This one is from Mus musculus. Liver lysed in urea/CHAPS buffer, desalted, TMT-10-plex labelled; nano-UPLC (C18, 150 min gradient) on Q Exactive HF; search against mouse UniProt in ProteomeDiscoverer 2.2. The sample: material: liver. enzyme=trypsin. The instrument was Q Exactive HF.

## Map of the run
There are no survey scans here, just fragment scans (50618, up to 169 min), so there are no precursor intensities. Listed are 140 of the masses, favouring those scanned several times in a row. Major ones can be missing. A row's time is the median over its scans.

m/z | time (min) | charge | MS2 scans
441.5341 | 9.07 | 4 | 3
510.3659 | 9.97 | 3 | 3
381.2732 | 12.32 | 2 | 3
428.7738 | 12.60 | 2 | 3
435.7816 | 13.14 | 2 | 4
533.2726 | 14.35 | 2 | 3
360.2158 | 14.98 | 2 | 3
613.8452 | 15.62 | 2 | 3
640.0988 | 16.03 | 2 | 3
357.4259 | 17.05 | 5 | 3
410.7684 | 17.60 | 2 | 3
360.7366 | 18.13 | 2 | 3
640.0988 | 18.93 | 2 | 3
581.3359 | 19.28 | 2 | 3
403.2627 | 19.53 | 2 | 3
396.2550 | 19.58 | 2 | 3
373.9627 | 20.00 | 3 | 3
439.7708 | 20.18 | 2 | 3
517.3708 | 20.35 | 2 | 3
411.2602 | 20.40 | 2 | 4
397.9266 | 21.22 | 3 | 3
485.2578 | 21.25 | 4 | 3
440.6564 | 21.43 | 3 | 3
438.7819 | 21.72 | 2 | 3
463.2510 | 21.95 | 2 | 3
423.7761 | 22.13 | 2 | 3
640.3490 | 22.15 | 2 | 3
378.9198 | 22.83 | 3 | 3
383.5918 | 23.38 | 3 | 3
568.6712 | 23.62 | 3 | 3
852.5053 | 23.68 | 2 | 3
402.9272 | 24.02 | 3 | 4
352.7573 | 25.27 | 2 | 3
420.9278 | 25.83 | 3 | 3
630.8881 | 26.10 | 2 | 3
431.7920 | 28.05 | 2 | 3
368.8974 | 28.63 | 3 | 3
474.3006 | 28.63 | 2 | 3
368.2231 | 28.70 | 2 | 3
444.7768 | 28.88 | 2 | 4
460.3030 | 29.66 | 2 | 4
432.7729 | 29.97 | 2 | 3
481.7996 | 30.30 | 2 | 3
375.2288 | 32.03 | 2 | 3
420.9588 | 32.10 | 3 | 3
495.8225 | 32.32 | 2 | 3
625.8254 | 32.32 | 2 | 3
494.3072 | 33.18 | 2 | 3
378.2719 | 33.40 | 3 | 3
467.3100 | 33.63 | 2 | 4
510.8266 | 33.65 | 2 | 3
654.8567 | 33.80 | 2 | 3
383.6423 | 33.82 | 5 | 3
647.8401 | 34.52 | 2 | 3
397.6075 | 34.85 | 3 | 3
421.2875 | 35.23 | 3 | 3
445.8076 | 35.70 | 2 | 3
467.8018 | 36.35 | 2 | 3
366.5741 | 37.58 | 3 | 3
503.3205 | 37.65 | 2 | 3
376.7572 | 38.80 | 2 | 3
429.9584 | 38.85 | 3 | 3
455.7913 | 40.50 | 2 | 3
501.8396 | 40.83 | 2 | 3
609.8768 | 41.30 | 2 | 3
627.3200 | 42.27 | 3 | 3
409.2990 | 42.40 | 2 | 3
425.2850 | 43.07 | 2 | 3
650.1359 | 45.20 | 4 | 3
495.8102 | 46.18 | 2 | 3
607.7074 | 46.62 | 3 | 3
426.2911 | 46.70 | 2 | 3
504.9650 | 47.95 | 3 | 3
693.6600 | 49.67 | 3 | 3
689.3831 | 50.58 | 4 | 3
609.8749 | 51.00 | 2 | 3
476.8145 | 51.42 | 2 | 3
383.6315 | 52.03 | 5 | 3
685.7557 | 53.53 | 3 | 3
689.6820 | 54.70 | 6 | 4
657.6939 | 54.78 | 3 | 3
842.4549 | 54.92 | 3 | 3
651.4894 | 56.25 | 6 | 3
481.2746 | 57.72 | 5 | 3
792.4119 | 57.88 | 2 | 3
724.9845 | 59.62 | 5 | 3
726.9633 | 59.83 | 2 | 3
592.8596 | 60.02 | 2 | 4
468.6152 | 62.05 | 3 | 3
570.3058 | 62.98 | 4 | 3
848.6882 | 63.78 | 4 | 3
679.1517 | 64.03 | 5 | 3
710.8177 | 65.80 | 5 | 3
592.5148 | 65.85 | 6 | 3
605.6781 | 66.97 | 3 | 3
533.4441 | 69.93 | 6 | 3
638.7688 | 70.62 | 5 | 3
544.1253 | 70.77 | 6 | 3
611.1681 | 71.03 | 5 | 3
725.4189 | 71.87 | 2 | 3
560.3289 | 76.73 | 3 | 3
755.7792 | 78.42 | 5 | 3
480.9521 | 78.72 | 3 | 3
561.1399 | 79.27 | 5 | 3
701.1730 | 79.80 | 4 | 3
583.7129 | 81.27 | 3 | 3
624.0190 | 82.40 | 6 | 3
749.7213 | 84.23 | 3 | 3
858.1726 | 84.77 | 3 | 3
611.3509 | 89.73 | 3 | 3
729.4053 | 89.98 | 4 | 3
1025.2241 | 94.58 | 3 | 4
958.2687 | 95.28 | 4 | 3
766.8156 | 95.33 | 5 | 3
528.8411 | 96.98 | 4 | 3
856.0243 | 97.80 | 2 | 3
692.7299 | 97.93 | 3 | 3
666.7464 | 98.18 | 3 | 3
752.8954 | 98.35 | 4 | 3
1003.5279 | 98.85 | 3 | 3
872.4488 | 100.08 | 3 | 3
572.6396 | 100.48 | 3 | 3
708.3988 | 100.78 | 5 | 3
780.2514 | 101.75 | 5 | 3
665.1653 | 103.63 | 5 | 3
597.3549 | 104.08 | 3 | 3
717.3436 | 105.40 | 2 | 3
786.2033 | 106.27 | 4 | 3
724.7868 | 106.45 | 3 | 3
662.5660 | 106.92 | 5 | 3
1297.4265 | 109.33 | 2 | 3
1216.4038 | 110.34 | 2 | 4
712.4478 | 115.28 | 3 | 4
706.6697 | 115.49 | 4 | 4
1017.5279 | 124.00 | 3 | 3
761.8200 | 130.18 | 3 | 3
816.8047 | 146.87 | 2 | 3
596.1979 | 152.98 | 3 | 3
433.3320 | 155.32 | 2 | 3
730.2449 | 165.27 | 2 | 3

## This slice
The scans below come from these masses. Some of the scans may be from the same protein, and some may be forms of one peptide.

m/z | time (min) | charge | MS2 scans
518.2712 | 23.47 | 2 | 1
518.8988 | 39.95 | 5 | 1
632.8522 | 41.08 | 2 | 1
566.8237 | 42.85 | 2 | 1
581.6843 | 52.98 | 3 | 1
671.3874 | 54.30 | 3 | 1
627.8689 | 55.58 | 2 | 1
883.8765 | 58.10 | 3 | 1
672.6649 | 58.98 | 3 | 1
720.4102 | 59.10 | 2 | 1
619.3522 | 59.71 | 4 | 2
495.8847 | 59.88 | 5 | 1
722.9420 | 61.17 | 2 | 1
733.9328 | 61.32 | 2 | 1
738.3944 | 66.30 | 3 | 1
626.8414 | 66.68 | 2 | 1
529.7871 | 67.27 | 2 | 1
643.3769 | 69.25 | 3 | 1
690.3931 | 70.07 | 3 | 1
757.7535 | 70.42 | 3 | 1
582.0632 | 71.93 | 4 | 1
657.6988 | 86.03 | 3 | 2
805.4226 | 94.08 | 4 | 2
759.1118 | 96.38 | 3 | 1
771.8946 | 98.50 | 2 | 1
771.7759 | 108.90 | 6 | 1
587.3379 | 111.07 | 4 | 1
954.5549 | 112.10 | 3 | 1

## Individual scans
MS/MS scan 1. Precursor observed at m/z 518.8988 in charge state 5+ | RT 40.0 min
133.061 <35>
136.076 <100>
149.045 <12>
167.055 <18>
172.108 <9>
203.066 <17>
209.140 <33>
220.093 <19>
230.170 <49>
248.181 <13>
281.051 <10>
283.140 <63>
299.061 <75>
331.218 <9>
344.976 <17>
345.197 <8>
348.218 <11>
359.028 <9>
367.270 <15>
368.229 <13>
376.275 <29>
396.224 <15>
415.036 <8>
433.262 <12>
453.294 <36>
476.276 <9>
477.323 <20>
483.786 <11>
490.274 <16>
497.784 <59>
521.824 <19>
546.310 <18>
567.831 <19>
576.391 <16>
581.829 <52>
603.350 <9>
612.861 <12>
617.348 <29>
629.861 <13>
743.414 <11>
Fragment matches:
- y1 +K[TMT6plex], 376.275
- y2²⁺ +K[TMT6plex], 367.270
- y4²⁺ +GD, 453.294
- y5²⁺ +H, 521.824
- y5³⁺, 348.218
- y7²⁺ +SE, 629.861
- b1 +[TMT6plex]-D, 345.197
- b3²⁺ +K[TMT6plex]Y, 433.262
- b4²⁺ +E, 497.784
- b5²⁺ +P, 546.310
- b6²⁺ +A, 581.829
- b7²⁺ +A, 617.348
- imm(Y), 136.076
- intact tag, 230.170
Top hit: [TMT6plex]-DK[TMT6plex]YEPAAVSEHGDK[TMT6plex]K[TMT6plex] - confident

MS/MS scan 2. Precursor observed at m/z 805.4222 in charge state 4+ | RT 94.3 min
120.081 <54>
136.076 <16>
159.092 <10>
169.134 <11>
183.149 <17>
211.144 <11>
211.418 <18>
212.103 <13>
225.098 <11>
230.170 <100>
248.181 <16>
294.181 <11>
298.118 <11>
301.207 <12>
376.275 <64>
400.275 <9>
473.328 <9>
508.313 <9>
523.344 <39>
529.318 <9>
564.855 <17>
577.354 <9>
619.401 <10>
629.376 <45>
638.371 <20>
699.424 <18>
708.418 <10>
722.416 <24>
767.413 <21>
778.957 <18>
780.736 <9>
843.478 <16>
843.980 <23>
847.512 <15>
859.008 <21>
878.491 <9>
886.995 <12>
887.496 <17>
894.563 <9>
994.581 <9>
Fragment matches:
- y1 +K[TMT6plex], 376.275
- y2 +F, 523.344
- y3 +D, 638.371
- y4 +E, 767.413
- b1 +[TMT6plex]-A, 301.207
- b2 +V, 400.275
- b3 +E, 529.318
- b5²⁺ +EK[TMT6plex], 508.313
- b6²⁺ +I, 564.855
- b7²⁺ +E, 629.376
- b8²⁺ +W, 722.416
- b9²⁺ +L, 778.957
- b10²⁺ +E, 843.478
- b11²⁺ +S, 886.995
- int(SH), 225.098
- imm(F), 120.081
- imm(W), 159.092
- intact tag, 230.170
- b10²⁺+i, 843.980
- b11²⁺+i, 887.496
Top hit: [TMT6plex]-AVEEK[TMT6plex]IEWLESHQDADIEDFK[TMT6plex] - probable

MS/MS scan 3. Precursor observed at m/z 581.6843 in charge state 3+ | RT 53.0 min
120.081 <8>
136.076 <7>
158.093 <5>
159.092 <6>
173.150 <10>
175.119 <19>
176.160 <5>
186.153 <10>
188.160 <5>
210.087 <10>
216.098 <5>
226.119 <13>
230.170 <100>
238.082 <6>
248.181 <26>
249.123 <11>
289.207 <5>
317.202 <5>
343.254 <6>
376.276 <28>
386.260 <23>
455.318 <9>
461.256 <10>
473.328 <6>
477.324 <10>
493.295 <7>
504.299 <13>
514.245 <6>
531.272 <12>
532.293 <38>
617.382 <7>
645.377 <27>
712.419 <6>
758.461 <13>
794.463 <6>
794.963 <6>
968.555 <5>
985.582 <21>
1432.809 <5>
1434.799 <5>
Fragment matches:
- y1 +R, 175.119
- y4 +PQM, 531.272
- y6 +PK[TMT6plex], 985.582
- y6²⁺, 493.295
- b1 +[TMT6plex]-S, 317.202
- b3 +SG, 461.256
- b4 +A, 532.293
- b5 +L, 645.377
- b6 +L, 758.461
- y1-NH3, 158.093
- y4-NH3, 514.245
- y6-NH3, 968.555
- a1, 289.207
- a4, 504.299
- a5, 617.382
- int(SGA), 216.098
- intact tag, 230.170
Top hit: [TMT6plex]-SSGALLPK[TMT6plex]PQMR - confident

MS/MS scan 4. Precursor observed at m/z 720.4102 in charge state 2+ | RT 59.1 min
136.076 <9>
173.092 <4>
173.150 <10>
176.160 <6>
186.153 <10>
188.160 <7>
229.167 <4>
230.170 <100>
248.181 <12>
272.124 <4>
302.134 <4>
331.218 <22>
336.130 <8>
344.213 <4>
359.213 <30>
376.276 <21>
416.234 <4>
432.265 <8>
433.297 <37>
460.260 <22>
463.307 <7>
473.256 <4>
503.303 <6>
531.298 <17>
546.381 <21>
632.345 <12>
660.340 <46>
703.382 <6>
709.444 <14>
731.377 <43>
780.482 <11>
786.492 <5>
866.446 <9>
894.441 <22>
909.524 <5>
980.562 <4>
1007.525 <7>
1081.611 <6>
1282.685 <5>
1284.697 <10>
Fragment matches:
- y1 +K[TMT6plex], 376.276
- y2 +G, 433.297
- y3 +L, 546.381
- y4 +Y, 709.444
- y5 +A, 780.482
- y6 +E, 909.524
- y7 +A, 980.562
- y8 +T, 1081.611
- b1 +[TMT6plex]-E, 359.213
- b2 +T, 460.260
- b3 +A, 531.298
- b4 +E, 660.340
- b5 +A, 731.377
- b6 +Y, 894.441
- b7 +L, 1007.525
- a1, 331.218
- a2, 432.265
- a3, 503.303
- a4, 632.345
- a5, 703.382
- a6, 866.446
- int(TA), 173.092
- int(AEA), 272.124
- int(TAE), 302.134
- imm(Y), 136.076
- intact tag, 230.170
Top hit: [TMT6plex]-ETAEAYLGK[TMT6plex] - confident

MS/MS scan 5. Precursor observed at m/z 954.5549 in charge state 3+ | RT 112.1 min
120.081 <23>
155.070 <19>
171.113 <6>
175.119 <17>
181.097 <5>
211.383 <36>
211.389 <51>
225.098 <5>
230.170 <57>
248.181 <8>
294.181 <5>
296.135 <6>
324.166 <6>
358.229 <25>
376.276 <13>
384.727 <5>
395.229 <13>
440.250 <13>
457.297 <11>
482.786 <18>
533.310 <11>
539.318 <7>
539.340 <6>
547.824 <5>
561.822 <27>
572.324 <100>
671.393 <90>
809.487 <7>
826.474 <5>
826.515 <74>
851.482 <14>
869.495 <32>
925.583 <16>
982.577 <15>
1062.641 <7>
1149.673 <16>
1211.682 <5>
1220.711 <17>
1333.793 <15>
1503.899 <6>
Fragment matches:
- y1 +R, 175.119
- y7, 826.515
- y8 +V, 925.583
- y9 +H, 1062.641
- y10 +S, 1149.673
- y11 +A, 1220.711
- y12 +L, 1333.793
- y14 +GI, 1503.899
- b1 +[TMT6plex]-Q, 358.229
- b2 +V, 457.297
- b3 +D, 572.324
- b4 +V, 671.393
- b6 +PT, 869.495
- b7 +L, 982.577
- b10 +TGA, 1211.682
- y7-NH3, 809.487
- b6-H2O, 851.482
- int(GI), 171.113
- int(SH), 225.098
- int(ASH), 296.135
- int(SHV), 324.166
- int(PTLQ), 440.250
- int(PTLQV), 539.318
- imm(F), 120.081
- intact tag, 230.170
Top hit: [TMT6plex]-QVDVPTLTGAFGILASHVPTLQVLR - confident

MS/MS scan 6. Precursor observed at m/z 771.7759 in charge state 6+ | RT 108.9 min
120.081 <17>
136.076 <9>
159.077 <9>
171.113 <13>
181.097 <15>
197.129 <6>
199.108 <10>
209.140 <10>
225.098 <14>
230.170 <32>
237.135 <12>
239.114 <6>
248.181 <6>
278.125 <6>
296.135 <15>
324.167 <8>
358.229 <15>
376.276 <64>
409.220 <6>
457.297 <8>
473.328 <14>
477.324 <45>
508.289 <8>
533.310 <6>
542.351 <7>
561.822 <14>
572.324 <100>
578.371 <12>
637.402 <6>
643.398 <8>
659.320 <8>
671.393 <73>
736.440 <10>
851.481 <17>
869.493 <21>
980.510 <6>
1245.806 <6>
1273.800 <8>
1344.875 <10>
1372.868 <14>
Relative to scan 5, this peptide measures about 1763.97 Da heavier. The peaks in common include scan 5's b1, b2, b3, b4 and b6.
Fragment matches:
- y1 +K[TMT6plex], 376.276
- y2 +T, 477.324
- y3 +T, 578.371
- y5 +GT, 736.440
- y7 +ED, 980.510
- b1 +[TMT6plex]-Q, 358.229
- b2 +V, 457.297
- b3 +D, 572.324
- b4 +V, 671.393
- b6 +PT, 869.493
- a4, 643.398
- int(TG), 159.077
- int(GI), 171.113
- int(PT-H2O), 181.097
- int(VP), 197.129
- int(PT), 199.108
- int(HV-CO), 209.140
- int(SH), 225.098
- int(HV), 237.135
- int(HT), 239.114
- int(ASH-H2O), 278.125
- int(ASH), 296.135
- int(SHV), 324.167
- int(LASH), 409.220
- imm(F), 120.081
- intact tag, 230.170
Top hit: [TMT6plex]-QVDVPTLTGAFGILASHVPTLQVLRPGLVVVHTEDGTTTK[TMT6plex] - probable

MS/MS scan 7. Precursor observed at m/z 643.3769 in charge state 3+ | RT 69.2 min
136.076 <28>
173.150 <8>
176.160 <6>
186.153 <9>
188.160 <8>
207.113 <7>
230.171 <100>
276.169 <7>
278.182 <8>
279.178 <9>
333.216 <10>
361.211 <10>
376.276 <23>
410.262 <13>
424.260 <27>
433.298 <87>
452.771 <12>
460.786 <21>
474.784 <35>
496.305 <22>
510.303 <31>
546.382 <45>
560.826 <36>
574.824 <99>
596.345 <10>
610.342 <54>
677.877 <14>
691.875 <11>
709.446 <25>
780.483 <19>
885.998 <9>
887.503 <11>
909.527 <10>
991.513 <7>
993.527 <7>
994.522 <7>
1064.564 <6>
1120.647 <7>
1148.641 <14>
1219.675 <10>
Relative to scan 4, this peptide measures about 488.30 Da heavier. Shared peaks include scan 4's y1, y2, y3, y4, y5 and y6. Shifted by that mass: scan 4's b4 to 1148.641 (b6 here), b5 to 1219.675 (b7 here).
Fragment matches:
- y1 +K[TMT6plex], 376.276
- y2 +G, 433.298
- y3 +L, 546.382
- y4 +Y, 709.446
- y5 +A, 780.483
- y6 +E, 909.527
- b1 +[TMT6plex]-M, 361.211
- b3²⁺ +K[TMT6plex]E, 424.260
- b4²⁺ +T, 474.784
- b5²⁺ +A, 510.303
- b6 +E, 1148.641
- b6²⁺, 574.824
- b7 +A, 1219.675
- b7²⁺, 610.342
- b8²⁺ +Y, 691.875
- a1, 333.216
- a6, 1120.647
- imm(Y), 136.076
- intact tag, 230.171
Top hit: [TMT6plex]-MK[TMT6plex]ETAEAYLGK[TMT6plex] - confident

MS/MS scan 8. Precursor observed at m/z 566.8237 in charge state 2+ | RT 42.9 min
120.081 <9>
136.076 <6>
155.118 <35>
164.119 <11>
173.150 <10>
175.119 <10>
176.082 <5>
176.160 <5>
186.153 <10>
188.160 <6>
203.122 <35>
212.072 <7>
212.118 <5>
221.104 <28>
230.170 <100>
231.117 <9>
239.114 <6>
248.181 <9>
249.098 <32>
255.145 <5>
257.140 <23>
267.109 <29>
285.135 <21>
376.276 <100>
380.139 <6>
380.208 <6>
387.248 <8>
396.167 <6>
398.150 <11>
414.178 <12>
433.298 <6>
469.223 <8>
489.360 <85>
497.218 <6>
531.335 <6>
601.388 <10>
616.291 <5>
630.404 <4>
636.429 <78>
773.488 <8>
Fragment matches:
- y1 +K[TMT6plex], 376.276
- y2 +I, 489.360
- y3 +F, 636.429
- y4 +H, 773.488
- y4²⁺, 387.248
- b2 +VM, 231.117
- b4 +EH, 497.218
- a2, 203.122
- a4, 469.223
- int(EH-CO), 239.114
- int(EH-H2O), 249.098
- int(HF-CO), 257.140
- int(EH), 267.109
- int(HF), 285.135
- int(MEH-H2O), 380.139
- int(EHF-H2O), 396.167
- int(MEH), 398.150
- int(EHF), 414.178
- imm(F), 120.081
- intact tag, 230.170
Top hit: VMEHFIK[TMT6plex] - confident

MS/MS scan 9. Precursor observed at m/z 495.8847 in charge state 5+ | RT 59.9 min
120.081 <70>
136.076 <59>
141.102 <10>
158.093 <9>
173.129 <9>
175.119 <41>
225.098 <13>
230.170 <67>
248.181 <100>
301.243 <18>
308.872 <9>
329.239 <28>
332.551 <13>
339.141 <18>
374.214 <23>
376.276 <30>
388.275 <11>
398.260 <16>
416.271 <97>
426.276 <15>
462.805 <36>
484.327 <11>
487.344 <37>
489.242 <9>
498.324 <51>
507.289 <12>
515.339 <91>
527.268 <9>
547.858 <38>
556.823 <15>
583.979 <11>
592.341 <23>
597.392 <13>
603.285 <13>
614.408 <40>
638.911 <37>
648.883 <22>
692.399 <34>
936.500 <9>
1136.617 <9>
Fragment matches:
- y1 +R, 175.119
- y3 +AQ, 374.214
- y4 +D, 489.242
- y5 +N, 603.285
- b4²⁺, 462.805
- b4³⁺, 308.872
- b5²⁺ +A, 498.324
- b5³⁺, 332.551
- b6²⁺ +V, 547.858
- b7²⁺ +V, 597.392
- y1-NH3, 158.093
- b8-H2O²⁺, 638.911
- imm(F), 120.081
- imm(Y), 136.076
- intact tag, 230.170
Top hit: [TMT6plex]-K[TMT6plex]VTHAVVTVPAYFNDAQR isolated at M+1 - probable

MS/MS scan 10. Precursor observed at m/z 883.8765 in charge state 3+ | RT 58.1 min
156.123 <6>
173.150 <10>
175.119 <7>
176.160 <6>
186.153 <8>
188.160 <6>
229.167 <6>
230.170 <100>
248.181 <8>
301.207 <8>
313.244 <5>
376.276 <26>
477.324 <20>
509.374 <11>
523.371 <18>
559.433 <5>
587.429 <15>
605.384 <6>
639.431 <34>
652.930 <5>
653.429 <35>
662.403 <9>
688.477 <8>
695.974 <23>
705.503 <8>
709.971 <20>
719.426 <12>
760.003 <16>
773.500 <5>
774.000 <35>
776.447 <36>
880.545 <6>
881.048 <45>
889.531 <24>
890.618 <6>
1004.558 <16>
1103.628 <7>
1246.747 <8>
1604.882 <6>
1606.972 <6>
Fragment matches:
- y1 +K[TMT6plex], 376.276
- y2 +T, 477.324
- y3 +Q, 605.384
- y4 +G, 662.403
- y5 +G, 719.426
- y6 +G, 776.447
- y7 +I, 889.531
- y8 +D, 1004.558
- y9 +V, 1103.628
- y13, 1604.882
- b1 +[TMT6plex]-K[TMT6plex], 587.429
- b2 +T, 688.477
- b3²⁺ +K[TMT6plex], 523.371
- b5²⁺ +PY, 653.429
- b6²⁺ +I, 709.971
- b7²⁺ +Q, 774.000
- b9²⁺ +VD, 881.048
- a1, 559.433
- intact tag, 230.170
Top hit: [TMT6plex]-K[TMT6plex]TK[TMT6plex]PYIQVDIGGGQTK[TMT6plex] - confident

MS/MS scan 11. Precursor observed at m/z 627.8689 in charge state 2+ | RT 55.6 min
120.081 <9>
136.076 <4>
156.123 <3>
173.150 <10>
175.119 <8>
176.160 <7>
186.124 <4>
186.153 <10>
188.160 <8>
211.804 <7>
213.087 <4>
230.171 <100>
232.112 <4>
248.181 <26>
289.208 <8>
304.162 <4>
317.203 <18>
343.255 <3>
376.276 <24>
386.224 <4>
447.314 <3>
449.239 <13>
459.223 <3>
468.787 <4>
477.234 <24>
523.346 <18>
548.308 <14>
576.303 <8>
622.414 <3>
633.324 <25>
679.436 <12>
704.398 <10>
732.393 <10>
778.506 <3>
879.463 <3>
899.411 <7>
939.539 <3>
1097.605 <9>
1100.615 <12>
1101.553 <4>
Fragment matches:
- y1 +K[TMT6plex], 376.276
- y2 +F, 523.346
- y3 +V, 622.414
- y4 +G, 679.436
- y5 +V, 778.506
- b1 +[TMT6plex]-S, 317.203
- b2 +C[Carbamidomethyl], 477.234
- b3 +V, 576.303
- b4 +G, 633.324
- b5 +V, 732.393
- b6 +F, 879.463
- b2-H2O, 459.223
- a1, 289.208
- a2, 449.239
- a3, 548.308
- a5, 704.398
- imm(F), 120.081
- intact tag, 230.171
Top hit: [TMT6plex]-SC[Carbamidomethyl]VGVFK[TMT6plex] - confident

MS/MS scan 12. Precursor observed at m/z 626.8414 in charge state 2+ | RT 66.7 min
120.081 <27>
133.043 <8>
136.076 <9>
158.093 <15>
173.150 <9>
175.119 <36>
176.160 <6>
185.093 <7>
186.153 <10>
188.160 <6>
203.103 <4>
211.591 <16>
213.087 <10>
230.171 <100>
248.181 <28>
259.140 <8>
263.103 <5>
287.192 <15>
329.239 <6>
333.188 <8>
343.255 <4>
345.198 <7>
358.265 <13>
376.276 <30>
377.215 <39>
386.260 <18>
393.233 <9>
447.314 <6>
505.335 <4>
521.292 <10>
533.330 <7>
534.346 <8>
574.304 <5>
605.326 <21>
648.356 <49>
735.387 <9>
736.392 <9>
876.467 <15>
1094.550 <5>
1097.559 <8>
Fragment matches:
- y1 +R, 175.119
- y3 +TT, 377.215
- y5 +LD, 605.326
- b1 +[TMT6plex]-G, 287.192
- b2 +V, 386.260
- b3 +F, 533.330
- b4 +D, 648.356
- b6 +LD, 876.467
- y1-NH3, 158.093
- y2-NH3, 259.140
- a2, 358.265
- a3, 505.335
- int(TT-H2O), 185.093
- int(TT), 203.103
- int(FD), 263.103
- imm(F), 120.081
- intact tag, 230.171
Top hit: [TMT6plex]-GVFDLDTTR - confident

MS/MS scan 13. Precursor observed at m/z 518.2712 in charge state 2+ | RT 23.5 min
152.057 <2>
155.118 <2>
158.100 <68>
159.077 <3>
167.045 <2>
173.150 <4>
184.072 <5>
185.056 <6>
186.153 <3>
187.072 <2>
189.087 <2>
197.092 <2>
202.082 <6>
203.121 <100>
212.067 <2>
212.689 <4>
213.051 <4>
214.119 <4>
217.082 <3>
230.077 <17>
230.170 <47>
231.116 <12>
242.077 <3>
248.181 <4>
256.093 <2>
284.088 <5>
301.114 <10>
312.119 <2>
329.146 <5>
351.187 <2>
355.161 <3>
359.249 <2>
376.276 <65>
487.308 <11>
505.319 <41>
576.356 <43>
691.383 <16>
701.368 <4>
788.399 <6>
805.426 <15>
Fragment matches:
- y1 +K[TMT6plex], 376.276
- y2 +E, 505.319
- y3 +A, 576.356
- y4 +D, 691.383
- y5 +N, 805.426
- b2 +MV, 231.116
- y1-NH3, 359.249
- y2-H2O, 487.308
- y5-NH3, 788.399
- a2, 203.121
- int(DA-CO), 159.077
- int(DA), 187.072
- int(ND-CO), 202.082
- int(VN), 214.119
- int(ND), 230.077
- int(NDA), 301.114
- int(VND), 329.146
- intact tag, 230.170
Top hit: MVNDAEK[TMT6plex] - confident

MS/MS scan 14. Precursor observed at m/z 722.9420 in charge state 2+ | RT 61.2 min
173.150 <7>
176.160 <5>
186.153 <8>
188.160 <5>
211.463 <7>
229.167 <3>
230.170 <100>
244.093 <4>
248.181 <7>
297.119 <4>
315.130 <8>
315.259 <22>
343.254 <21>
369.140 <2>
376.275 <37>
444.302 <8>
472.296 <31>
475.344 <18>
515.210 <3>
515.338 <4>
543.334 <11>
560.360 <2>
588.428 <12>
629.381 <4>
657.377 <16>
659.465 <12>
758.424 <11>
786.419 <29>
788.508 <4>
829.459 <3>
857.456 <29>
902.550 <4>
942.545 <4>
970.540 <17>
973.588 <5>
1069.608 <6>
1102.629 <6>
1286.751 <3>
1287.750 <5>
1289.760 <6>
Fragment matches:
- y1 +K[TMT6plex], 376.275
- y2 +V, 475.344
- y3 +L, 588.428
- y4 +A, 659.465
- y5 +E, 788.508
- y6 +N, 902.550
- y7 +A, 973.588
- y8 +E, 1102.629
- b1 +[TMT6plex]-I, 343.254
- b2 +E, 472.296
- b3 +A, 543.334
- b4 +N, 657.377
- b5 +E, 786.419
- b6 +A, 857.456
- b7 +L, 970.540
- b8 +V, 1069.608
- a1, 315.259
- a2, 444.302
- a3, 515.338
- a4, 629.381
- a5, 758.424
- a6, 829.459
- a7, 942.545
- int(NE), 244.093
- int(EAN-H2O), 297.119
- int(EAN), 315.130
- intact tag, 230.170
Top hit: [TMT6plex]-IEANEALVK[TMT6plex] - confident

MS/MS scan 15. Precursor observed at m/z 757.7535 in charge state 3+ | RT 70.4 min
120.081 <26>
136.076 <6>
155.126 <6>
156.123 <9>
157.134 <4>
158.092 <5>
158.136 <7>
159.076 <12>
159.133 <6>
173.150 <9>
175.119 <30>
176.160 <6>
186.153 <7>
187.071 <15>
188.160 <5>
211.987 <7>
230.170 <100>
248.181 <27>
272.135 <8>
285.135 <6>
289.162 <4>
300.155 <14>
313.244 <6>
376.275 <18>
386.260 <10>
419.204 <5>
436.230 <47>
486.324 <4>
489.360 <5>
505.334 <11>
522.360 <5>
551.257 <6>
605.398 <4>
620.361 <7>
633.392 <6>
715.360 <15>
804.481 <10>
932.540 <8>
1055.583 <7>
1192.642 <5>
Fragment matches:
- y1 +R, 175.119
- y2 +N, 289.162
- y3 +F, 436.230
- y4 +D, 551.257
- y6 +FK[TMT6plex], 1055.583
- y7 +H, 1192.642
- b2 +DA, 187.071
- b3 +I, 300.155
- b5 +FK[TMT6plex], 804.481
- b6 +Q, 932.540
- y1-NH3, 158.092
- y2-NH3, 272.135
- y3-NH3, 419.204
- a2, 159.076
- int(FH), 285.135
- int(K[TMT6plex]Q), 486.324
- int(FK[TMT6plex]), 505.334
- int(FK[TMT6plex]D), 620.361
- int(FK[TMT6plex]Q), 633.392
- imm(F), 120.081
- intact tag, 230.170
Top hit: DAIFK[TMT6plex]QFHFK[TMT6plex]DFNR - confident

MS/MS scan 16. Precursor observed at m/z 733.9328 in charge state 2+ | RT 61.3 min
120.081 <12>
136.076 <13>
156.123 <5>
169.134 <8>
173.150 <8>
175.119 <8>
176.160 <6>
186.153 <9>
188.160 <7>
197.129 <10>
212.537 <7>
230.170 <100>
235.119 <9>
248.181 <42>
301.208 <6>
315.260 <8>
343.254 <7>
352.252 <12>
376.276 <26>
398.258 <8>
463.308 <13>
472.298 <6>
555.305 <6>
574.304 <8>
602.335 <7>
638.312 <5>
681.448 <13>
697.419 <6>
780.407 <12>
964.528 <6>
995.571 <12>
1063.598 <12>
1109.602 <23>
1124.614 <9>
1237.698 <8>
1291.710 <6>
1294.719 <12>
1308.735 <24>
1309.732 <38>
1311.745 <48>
Fragment matches:
- y1 +K[TMT6plex], 376.276
- y7, 995.571
- y8 +E, 1124.614
- b1 +[TMT6plex]-I, 343.254
- b2 +E, 472.298
- a1, 315.260
- intact tag, 230.170
Top hit: [TMT6plex]-IEANEALVK[TMT6plex] plus a sodium ion in place of a proton (+21.982 Da), site not determined - possible

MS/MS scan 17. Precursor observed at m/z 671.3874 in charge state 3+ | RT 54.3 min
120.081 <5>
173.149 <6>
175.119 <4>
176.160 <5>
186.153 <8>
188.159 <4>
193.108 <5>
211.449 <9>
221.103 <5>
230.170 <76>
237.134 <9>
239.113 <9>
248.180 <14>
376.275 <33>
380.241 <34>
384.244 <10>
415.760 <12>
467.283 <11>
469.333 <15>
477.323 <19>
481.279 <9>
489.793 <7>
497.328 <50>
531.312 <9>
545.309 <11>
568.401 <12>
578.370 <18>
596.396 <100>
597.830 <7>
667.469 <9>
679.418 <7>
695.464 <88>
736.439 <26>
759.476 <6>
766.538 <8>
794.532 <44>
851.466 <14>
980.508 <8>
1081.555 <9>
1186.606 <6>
Relative to scan 6, this peptide measures about 2613.47 Da lighter. The peaks in common include scan 6's y1, y2, y3, y5 and y7.
Fragment matches:
- y1 +K[TMT6plex], 376.275
- y2 +T, 477.323
- y3 +T, 578.370
- y4 +T, 679.418
- y5 +G, 736.439
- y6 +D, 851.466
- y7 +E, 980.508
- y8 +T, 1081.555
- b2 +[TMT6plex]-PG, 384.244
- b3 +L, 497.328
- b4 +V, 596.396
- b5 +V, 695.464
- b6 +V, 794.532
- a3, 469.333
- a4, 568.401
- a5, 667.469
- a6, 766.538
- int(HT-H2O), 221.103
- int(VH), 237.134
- int(HT), 239.113
- intact tag, 230.170
Top hit: [TMT6plex]-PGLVVVHTEDGTTTK[TMT6plex] - confident

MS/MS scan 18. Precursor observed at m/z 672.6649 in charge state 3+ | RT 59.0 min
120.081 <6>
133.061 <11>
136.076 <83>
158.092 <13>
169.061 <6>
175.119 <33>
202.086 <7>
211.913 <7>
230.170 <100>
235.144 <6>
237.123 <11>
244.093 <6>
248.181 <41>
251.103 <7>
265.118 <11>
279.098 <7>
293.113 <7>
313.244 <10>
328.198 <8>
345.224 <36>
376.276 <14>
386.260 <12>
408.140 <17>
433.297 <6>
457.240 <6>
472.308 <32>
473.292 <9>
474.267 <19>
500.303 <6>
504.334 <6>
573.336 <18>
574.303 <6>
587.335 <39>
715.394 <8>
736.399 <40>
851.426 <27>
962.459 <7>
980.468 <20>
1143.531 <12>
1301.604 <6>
Fragment matches:
- y1 +R, 175.119
- y3 +GL, 345.224
- y4 +E, 474.267
- y5 +V, 573.336
- y6 +Y, 736.399
- y7 +D, 851.426
- y8 +E, 980.468
- y9 +Y, 1143.531
- y11 +GT, 1301.604
- b2 +NK[TMT6plex], 472.308
- b3 +D, 587.335
- b4 +Q, 715.394
- y1-NH3, 158.092
- y3-NH3, 328.198
- y4-NH3, 457.240
- y8-H2O, 962.459
- int(TY-CO), 237.123
- int(DQ), 244.093
- int(DY-CO), 251.103
- int(TY), 265.118
- int(DY), 279.098
- int(YE), 293.113
- int(YED), 408.140
- int(K[TMT6plex]D), 473.292
- imm(Y), 136.076
- intact tag, 230.170
Top hit: NK[TMT6plex]DQGTYEDYVEGLR - confident

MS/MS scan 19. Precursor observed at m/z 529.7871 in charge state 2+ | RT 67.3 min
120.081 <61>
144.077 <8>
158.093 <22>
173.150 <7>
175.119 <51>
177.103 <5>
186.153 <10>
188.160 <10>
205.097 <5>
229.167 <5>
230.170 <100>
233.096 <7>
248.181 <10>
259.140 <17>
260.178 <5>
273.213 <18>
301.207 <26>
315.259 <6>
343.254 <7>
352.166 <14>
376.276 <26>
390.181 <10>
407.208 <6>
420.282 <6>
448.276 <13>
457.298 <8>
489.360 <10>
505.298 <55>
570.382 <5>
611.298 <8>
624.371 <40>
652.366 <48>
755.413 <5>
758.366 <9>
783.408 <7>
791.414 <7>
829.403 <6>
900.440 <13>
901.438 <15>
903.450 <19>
Fragment matches:
- y1 +R, 175.119
- y3 +MT, 407.208
- y5 +GF, 611.298
- y6 +F, 758.366
- b1 +[TMT6plex]-A, 301.207
- b2 +F, 448.276
- b3 +G, 505.298
- b4 +F, 652.366
- b5 +M, 783.408
- y1-NH3, 158.093
- y2-NH3, 259.140
- y3-NH3, 390.181
- a1, 273.213
- a2, 420.282
- a4, 624.371
- a5, 755.413
- int(FG-CO), 177.103
- int(FG), 205.097
- int(MT), 233.096
- int(FGF), 352.166
- imm(F), 120.081
- intact tag, 230.170
Top hit: [TMT6plex]-AFGFMTR - confident

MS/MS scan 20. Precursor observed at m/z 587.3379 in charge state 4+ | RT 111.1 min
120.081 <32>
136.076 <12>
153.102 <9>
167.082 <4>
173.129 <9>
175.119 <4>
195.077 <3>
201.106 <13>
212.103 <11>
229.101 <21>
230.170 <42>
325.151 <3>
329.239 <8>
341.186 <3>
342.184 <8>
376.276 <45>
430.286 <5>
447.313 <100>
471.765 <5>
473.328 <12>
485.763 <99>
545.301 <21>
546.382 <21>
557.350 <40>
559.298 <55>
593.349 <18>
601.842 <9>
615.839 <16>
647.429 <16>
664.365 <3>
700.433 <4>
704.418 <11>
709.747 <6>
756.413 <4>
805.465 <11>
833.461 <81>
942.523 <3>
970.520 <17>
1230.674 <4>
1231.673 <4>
Fragment matches:
- y1 +K[TMT6plex], 376.276
- y2 +A, 447.313
- y3 +V, 546.382
- y4 +T, 647.429
- b1 +[TMT6plex]-V, 329.239
- b3 +LD, 557.350
- b4 +F, 704.418
- b5 +E, 833.461
- b6 +H, 970.520
- b6²⁺, 485.763
- b7²⁺ +F, 559.298
- b8 +L, 1230.674
- b8²⁺, 615.839
- b9²⁺ +P, 664.365
- y2-NH3, 430.286
- a5, 805.465
- a6, 942.523
- int(PM-CO), 201.106
- int(PM), 229.101
- int(LPM), 342.184
- imm(F), 120.081
- intact tag, 230.170
- b8+i, 1231.673
Top hit: [TMT6plex]-VLDFEHFLPMLQTVAK[TMT6plex] - confident

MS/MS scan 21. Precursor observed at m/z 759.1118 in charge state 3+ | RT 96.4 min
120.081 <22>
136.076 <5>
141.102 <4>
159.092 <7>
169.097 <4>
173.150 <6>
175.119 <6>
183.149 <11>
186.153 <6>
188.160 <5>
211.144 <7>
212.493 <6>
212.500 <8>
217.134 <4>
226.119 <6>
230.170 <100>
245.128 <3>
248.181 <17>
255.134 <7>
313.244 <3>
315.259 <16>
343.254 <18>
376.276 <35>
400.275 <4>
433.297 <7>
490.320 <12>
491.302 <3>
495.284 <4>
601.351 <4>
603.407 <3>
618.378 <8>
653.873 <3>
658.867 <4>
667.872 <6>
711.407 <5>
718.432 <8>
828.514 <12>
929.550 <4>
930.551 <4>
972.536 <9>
Fragment matches:
- y1 +K[TMT6plex], 376.276
- y3 +QN, 618.378
- y5 +PI, 828.514
- b1 +[TMT6plex]-L, 343.254
- b2 +F, 490.320
- b3 +L, 603.407
- b4 +D, 718.432
- b6²⁺ +RD, 495.284
- b9²⁺ +LMT, 667.872
- y3-NH3, 601.351
- b6-NH3, 972.536
- b9-H2O²⁺, 658.867
- a1, 315.259
- imm(F), 120.081
- intact tag, 230.170
Top hit: [TMT6plex]-LFLDRDLMTLPIQNK[TMT6plex] - confident

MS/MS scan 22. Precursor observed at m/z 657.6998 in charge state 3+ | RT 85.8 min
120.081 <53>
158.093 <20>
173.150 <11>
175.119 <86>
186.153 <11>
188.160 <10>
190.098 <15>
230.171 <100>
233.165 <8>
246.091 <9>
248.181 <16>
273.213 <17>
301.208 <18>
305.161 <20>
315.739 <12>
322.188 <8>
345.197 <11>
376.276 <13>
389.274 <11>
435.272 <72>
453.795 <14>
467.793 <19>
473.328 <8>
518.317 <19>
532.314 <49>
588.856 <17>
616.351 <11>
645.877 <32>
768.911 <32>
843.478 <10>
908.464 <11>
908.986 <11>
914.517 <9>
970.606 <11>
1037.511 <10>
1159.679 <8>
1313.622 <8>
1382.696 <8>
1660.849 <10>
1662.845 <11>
Fragment matches:
- y1 +R, 175.119
- y2 +F, 322.188
- y3 +L, 435.272
- y7, 908.464
- y8 +E, 1037.511
- y10 +FE, 1313.622
- b1 +[TMT6plex]-A, 301.208
- b4²⁺ +K[TMT6plex]FE, 467.793
- b5²⁺ +E, 532.314
- b6²⁺ +L, 588.856
- b7²⁺ +N, 645.877
- b9²⁺ +MD, 768.911
- y1-NH3, 158.093
- y2-NH3, 305.161
- b6-NH3, 1159.679
- a1, 273.213
- int(NM), 246.091
- imm(F), 120.081
- intact tag, 230.171
Top hit: [TMT6plex]-AK[TMT6plex]FEELNMDLFR - confident

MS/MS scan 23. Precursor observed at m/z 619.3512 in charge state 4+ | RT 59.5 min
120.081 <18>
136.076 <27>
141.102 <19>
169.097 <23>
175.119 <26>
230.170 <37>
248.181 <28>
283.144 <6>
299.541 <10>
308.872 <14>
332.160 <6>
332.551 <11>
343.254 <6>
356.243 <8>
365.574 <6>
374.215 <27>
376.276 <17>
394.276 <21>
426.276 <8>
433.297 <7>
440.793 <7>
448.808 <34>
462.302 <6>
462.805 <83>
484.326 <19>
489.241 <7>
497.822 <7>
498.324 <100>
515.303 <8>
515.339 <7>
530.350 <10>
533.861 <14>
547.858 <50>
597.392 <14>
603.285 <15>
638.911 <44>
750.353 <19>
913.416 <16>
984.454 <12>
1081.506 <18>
Fragment matches:
- y1 +R, 175.119
- y3 +AQ, 374.215
- y4 +D, 489.241
- y5 +N, 603.285
- y6 +F, 750.353
- y7 +Y, 913.416
- y8 +A, 984.454
- y9 +P, 1081.506
- b3²⁺ +[TMT6plex]-K[TMT6plex]VT, 394.276
- b4²⁺ +H, 462.805
- b4³⁺, 308.872
- b5²⁺ +A, 498.324
- b5³⁺, 332.551
- b6²⁺ +V, 547.858
- b6³⁺, 365.574
- b7²⁺ +V, 597.392
- b8-H2O²⁺, 638.911
- int(PA-CO), 141.102
- int(PA), 169.097
- int(PAY), 332.160
- imm(F), 120.081
- imm(Y), 136.076
- intact tag, 230.170
Top hit: [TMT6plex]-K[TMT6plex]VTHAVVTVPAYFNDAQR - confident

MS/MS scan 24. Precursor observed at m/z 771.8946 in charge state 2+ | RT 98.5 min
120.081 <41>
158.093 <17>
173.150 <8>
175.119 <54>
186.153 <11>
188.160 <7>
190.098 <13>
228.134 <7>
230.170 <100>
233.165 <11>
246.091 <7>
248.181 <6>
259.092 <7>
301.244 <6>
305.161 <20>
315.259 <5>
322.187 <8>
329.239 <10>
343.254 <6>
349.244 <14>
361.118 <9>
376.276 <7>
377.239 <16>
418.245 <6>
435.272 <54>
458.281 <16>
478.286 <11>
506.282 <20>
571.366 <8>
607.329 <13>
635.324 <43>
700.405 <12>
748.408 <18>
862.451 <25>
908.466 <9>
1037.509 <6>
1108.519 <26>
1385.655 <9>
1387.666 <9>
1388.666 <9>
Compared with scan 22, the neutral mass is about 428.30 Da lighter. Recurring here: scan 22's y1, y2, y3, y7 and y8.
Fragment matches:
- y1 +R, 175.119
- y2 +F, 322.187
- y3 +L, 435.272
- y7, 908.466
- y8 +E, 1037.509
- b1 +[TMT6plex]-F, 377.239
- b2 +E, 506.282
- b3 +E, 635.324
- b4 +L, 748.408
- b5 +N, 862.451
- b7 +MD, 1108.519
- y1-NH3, 158.093
- y2-NH3, 305.161
- y3-NH3, 418.245
- a1, 349.244
- a2, 478.286
- a3, 607.329
- int(LN), 228.134
- int(NM), 246.091
- int(EE), 259.092
- int(NMD), 361.118
- imm(F), 120.081
- intact tag, 230.170
Top hit: [TMT6plex]-FEELNMDLFR - confident

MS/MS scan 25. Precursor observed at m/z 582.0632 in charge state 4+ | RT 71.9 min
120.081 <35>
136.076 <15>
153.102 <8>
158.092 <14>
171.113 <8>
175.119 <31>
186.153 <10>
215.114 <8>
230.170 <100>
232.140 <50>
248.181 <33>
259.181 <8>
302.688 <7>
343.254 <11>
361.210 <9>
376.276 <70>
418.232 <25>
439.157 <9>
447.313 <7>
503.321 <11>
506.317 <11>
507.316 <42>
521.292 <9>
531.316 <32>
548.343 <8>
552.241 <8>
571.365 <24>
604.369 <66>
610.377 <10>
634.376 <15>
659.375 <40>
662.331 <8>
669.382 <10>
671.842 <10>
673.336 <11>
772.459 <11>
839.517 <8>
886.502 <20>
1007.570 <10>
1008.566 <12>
Fragment matches:
- y1 +K[TMT6plex], 376.276
- y2 +M, 507.316
- y3 +P, 604.369
- y3²⁺, 302.688
- b1 +[TMT6plex]-M, 361.210
- b2 +G, 418.232
- b3 +L, 531.316
- b4 +Q, 659.375
- b5 +I, 772.459
- b6 +N, 886.502
- b10²⁺, 671.842
- a3, 503.321
- int(GL), 171.113
- int(HGDE), 439.157
- imm(F), 120.081
- intact tag, 230.170
Top hit: [TMT6plex]-MGLQINFHGDELHPMK[TMT6plex] - confident

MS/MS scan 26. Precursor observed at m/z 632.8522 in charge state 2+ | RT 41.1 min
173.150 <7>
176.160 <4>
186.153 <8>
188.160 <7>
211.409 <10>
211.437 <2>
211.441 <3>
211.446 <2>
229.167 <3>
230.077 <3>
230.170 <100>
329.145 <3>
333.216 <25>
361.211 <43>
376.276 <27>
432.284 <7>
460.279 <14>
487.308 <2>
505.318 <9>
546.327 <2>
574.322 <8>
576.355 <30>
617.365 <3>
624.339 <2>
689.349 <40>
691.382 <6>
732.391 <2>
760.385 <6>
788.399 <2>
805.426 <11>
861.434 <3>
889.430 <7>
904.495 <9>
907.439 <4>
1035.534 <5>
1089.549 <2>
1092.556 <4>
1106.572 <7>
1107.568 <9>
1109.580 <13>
Compared with scan 13, this peptide measures about 229.16 Da heavier. The peaks in common include scan 13's y1, y2, y3, y4 and y5. Shifted by that mass: scan 13's b2 to 460.279.
Fragment matches:
- y1 +K[TMT6plex], 376.276
- y2 +E, 505.318
- y3 +A, 576.355
- y4 +D, 691.382
- y5 +N, 805.426
- y6 +V, 904.495
- b1 +[TMT6plex]-M, 361.211
- b2 +V, 460.279
- b3 +N, 574.322
- b4 +D, 689.349
- b5 +A, 760.385
- b6 +E, 889.430
- y2-H2O, 487.308
- y5-NH3, 788.399
- a1, 333.216
- a2, 432.284
- a3, 546.327
- a5, 732.391
- a6, 861.434
- parent-NH3²⁺, 624.339
- int(ND), 230.077
- int(VND), 329.145
- intact tag, 230.170
Top hit: [TMT6plex]-MVNDAEK[TMT6plex] - confident

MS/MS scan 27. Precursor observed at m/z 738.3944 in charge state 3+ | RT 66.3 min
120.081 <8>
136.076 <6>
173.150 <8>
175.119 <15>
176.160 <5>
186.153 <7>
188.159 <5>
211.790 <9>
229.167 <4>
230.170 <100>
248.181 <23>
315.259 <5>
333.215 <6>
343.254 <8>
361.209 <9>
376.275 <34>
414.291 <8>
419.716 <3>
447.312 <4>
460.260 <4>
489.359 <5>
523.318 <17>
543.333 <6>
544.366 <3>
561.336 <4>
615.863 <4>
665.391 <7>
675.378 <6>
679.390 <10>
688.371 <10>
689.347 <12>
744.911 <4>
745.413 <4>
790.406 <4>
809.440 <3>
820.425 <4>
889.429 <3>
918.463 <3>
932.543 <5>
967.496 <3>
Against scan 26, this peptide measures about 948.47 Da heavier. The peaks in common include that scan's b1, b4, b6 and y1.
Fragment matches:
- y1 +K[TMT6plex], 376.275
- y5, 820.425
- y6 +F, 967.496
- b1 +[TMT6plex]-M, 361.209
- b4 +VND, 689.347
- b6 +AE, 889.429
- b8-H2O²⁺, 688.371
- a1, 333.215
- imm(F), 120.081
- intact tag, 230.170
Top hit: [TMT6plex]-MVNDAEK[TMT6plex]FAEEDK[TMT6plex] - confident

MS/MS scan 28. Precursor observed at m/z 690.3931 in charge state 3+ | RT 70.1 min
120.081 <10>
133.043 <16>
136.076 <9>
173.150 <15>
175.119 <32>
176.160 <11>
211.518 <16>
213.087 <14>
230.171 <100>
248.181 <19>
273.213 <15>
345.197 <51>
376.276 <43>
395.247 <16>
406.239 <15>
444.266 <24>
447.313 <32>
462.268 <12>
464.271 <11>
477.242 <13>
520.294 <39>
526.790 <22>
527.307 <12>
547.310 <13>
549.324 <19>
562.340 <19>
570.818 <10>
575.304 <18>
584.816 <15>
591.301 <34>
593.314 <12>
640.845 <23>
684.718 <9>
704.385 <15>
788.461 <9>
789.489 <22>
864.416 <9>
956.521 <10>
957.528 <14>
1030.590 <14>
Fragment matches:
- y1 +R, 175.119
- y5, 477.242
- y7²⁺ +LV, 345.197
- y8 +V, 788.461
- y10 +EI, 1030.590
- y12²⁺ +ID[Cation:Na], 640.845
- b3 +[TMT6plex]-K[TMT6plex]SD, 789.489
- b3²⁺, 395.247
- b5²⁺ +ID[Cation:Na], 520.294
- b6²⁺ +E, 584.816
- y11-H2O²⁺, 575.304
- parent-NH3³⁺, 684.718
- intact tag, 230.171
Top hit: [TMT6plex]-K[TMT6plex]SDIDEIVLVGGSTR + a sodium ion in place of a proton (+21.982 Da) (site open) - probable

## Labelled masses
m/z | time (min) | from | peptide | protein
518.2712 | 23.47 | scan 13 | MVNDAEK[TMT6plex] | Hspa5
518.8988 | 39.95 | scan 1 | [TMT6plex]-DK[TMT6plex]YEPAAVSEHGDK[TMT6plex]K[TMT6plex] | Atp1a1
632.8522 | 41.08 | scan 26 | [TMT6plex]-MVNDAEK[TMT6plex] | Hspa5
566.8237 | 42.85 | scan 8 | VMEHFIK[TMT6plex] | Hspa5
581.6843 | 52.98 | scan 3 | [TMT6plex]-SSGALLPK[TMT6plex]PQMR | Cox6c
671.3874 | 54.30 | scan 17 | [TMT6plex]-PGLVVVHTEDGTTTK[TMT6plex] | Atp5f1d
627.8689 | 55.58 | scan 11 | [TMT6plex]-SC[Carbamidomethyl]VGVFK[TMT6plex] | Hspa5
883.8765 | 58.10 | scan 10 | [TMT6plex]-K[TMT6plex]TK[TMT6plex]PYIQVDIGGGQTK[TMT6plex] | Hspa5
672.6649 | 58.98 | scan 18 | NK[TMT6plex]DQGTYEDYVEGLR | Myl6
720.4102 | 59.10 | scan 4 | [TMT6plex]-ETAEAYLGK[TMT6plex] | Hspa5
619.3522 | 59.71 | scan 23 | [TMT6plex]-K[TMT6plex]VTHAVVTVPAYFNDAQR | Hspa5
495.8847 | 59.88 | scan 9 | [TMT6plex]-K[TMT6plex]VTHAVVTVPAYFNDAQR isolated at M+1 | Hspa5
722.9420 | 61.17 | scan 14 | [TMT6plex]-IEANEALVK[TMT6plex] | Atp5f1d
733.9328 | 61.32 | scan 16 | [TMT6plex]-IEANEALVK[TMT6plex] + a sodium ion in place of a proton (+21.982 Da) (site open) (only a guess) | Atp5f1d, if the peptide is right
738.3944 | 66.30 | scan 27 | [TMT6plex]-MVNDAEK[TMT6plex]FAEEDK[TMT6plex] | Hspa5
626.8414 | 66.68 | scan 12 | [TMT6plex]-GVFDLDTTR | Amdhd1
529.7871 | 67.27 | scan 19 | [TMT6plex]-AFGFMTR | Pcbd1
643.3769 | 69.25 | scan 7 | [TMT6plex]-MK[TMT6plex]ETAEAYLGK[TMT6plex] | Hspa5
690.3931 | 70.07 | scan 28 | [TMT6plex]-K[TMT6plex]SDIDEIVLVGGSTR and a sodium ion in place of a proton (+21.982 Da), position not fixed by the fragments | Hspa5
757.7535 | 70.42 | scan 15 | DAIFK[TMT6plex]QFHFK[TMT6plex]DFNR | Pcbd1
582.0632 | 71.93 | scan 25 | [TMT6plex]-MGLQINFHGDELHPMK[TMT6plex] | Amdhd1
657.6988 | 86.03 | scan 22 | [TMT6plex]-AK[TMT6plex]FEELNMDLFR | Hspa5
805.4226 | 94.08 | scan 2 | [TMT6plex]-AVEEK[TMT6plex]IEWLESHQDADIEDFK[TMT6plex] | Hspa5
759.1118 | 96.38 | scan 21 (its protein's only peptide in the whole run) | [TMT6plex]-LFLDRDLMTLPIQNK[TMT6plex] | Fech (rests on one peptide)
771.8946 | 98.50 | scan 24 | [TMT6plex]-FEELNMDLFR | Hspa5
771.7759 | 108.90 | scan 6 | [TMT6plex]-QVDVPTLTGAFGILASHVPTLQVLRPGLVVVHTEDGTTTK[TMT6plex] | Atp5f1d
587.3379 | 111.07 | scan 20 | [TMT6plex]-VLDFEHFLPMLQTVAK[TMT6plex] | Myl6
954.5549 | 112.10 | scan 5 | [TMT6plex]-QVDVPTLTGAFGILASHVPTLQVLR | Atp5f1d

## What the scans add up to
- Scans 2, 4, 7, 8, 9, 10, 11, 13, 22, 23, 24, 26, 27 and 28: 12 peptides of Endoplasmic reticulum chaperone BiP (Hspa5, P20029). These scans cover residues 41-47, 124-139, 154-182, 263-269, 326-337, 354-368, 542-554 and 598-618 of its 655 residues.
- Scans 5, 6, 14 and 17: 4 peptides of ATP synthase F(1) complex subunit delta, mitochondrial (Atp5f1d, Q9D3D9). These scans cover residues 57-96 and 157-165 of its 168 residues. Scan 16 may belong here too.
- Scans 12 and 25: 2 peptides of Probable imidazolonepropionase (Amdhd1, Q9DBA8). These scans cover residues 236-244 and 253-268 of its 426 residues.
- Scans 15 and 19: 2 peptides of Pterin-4-alpha-carbinolamine dehydratase (Pcbd1, P61458). These scans cover residues 32-52 of its 104 residues.
- Scans 18 and 20: 2 peptides of Myosin light polypeptide 6 (Myl6, Q60605). These scans cover residues 64-94 of its 151 residues.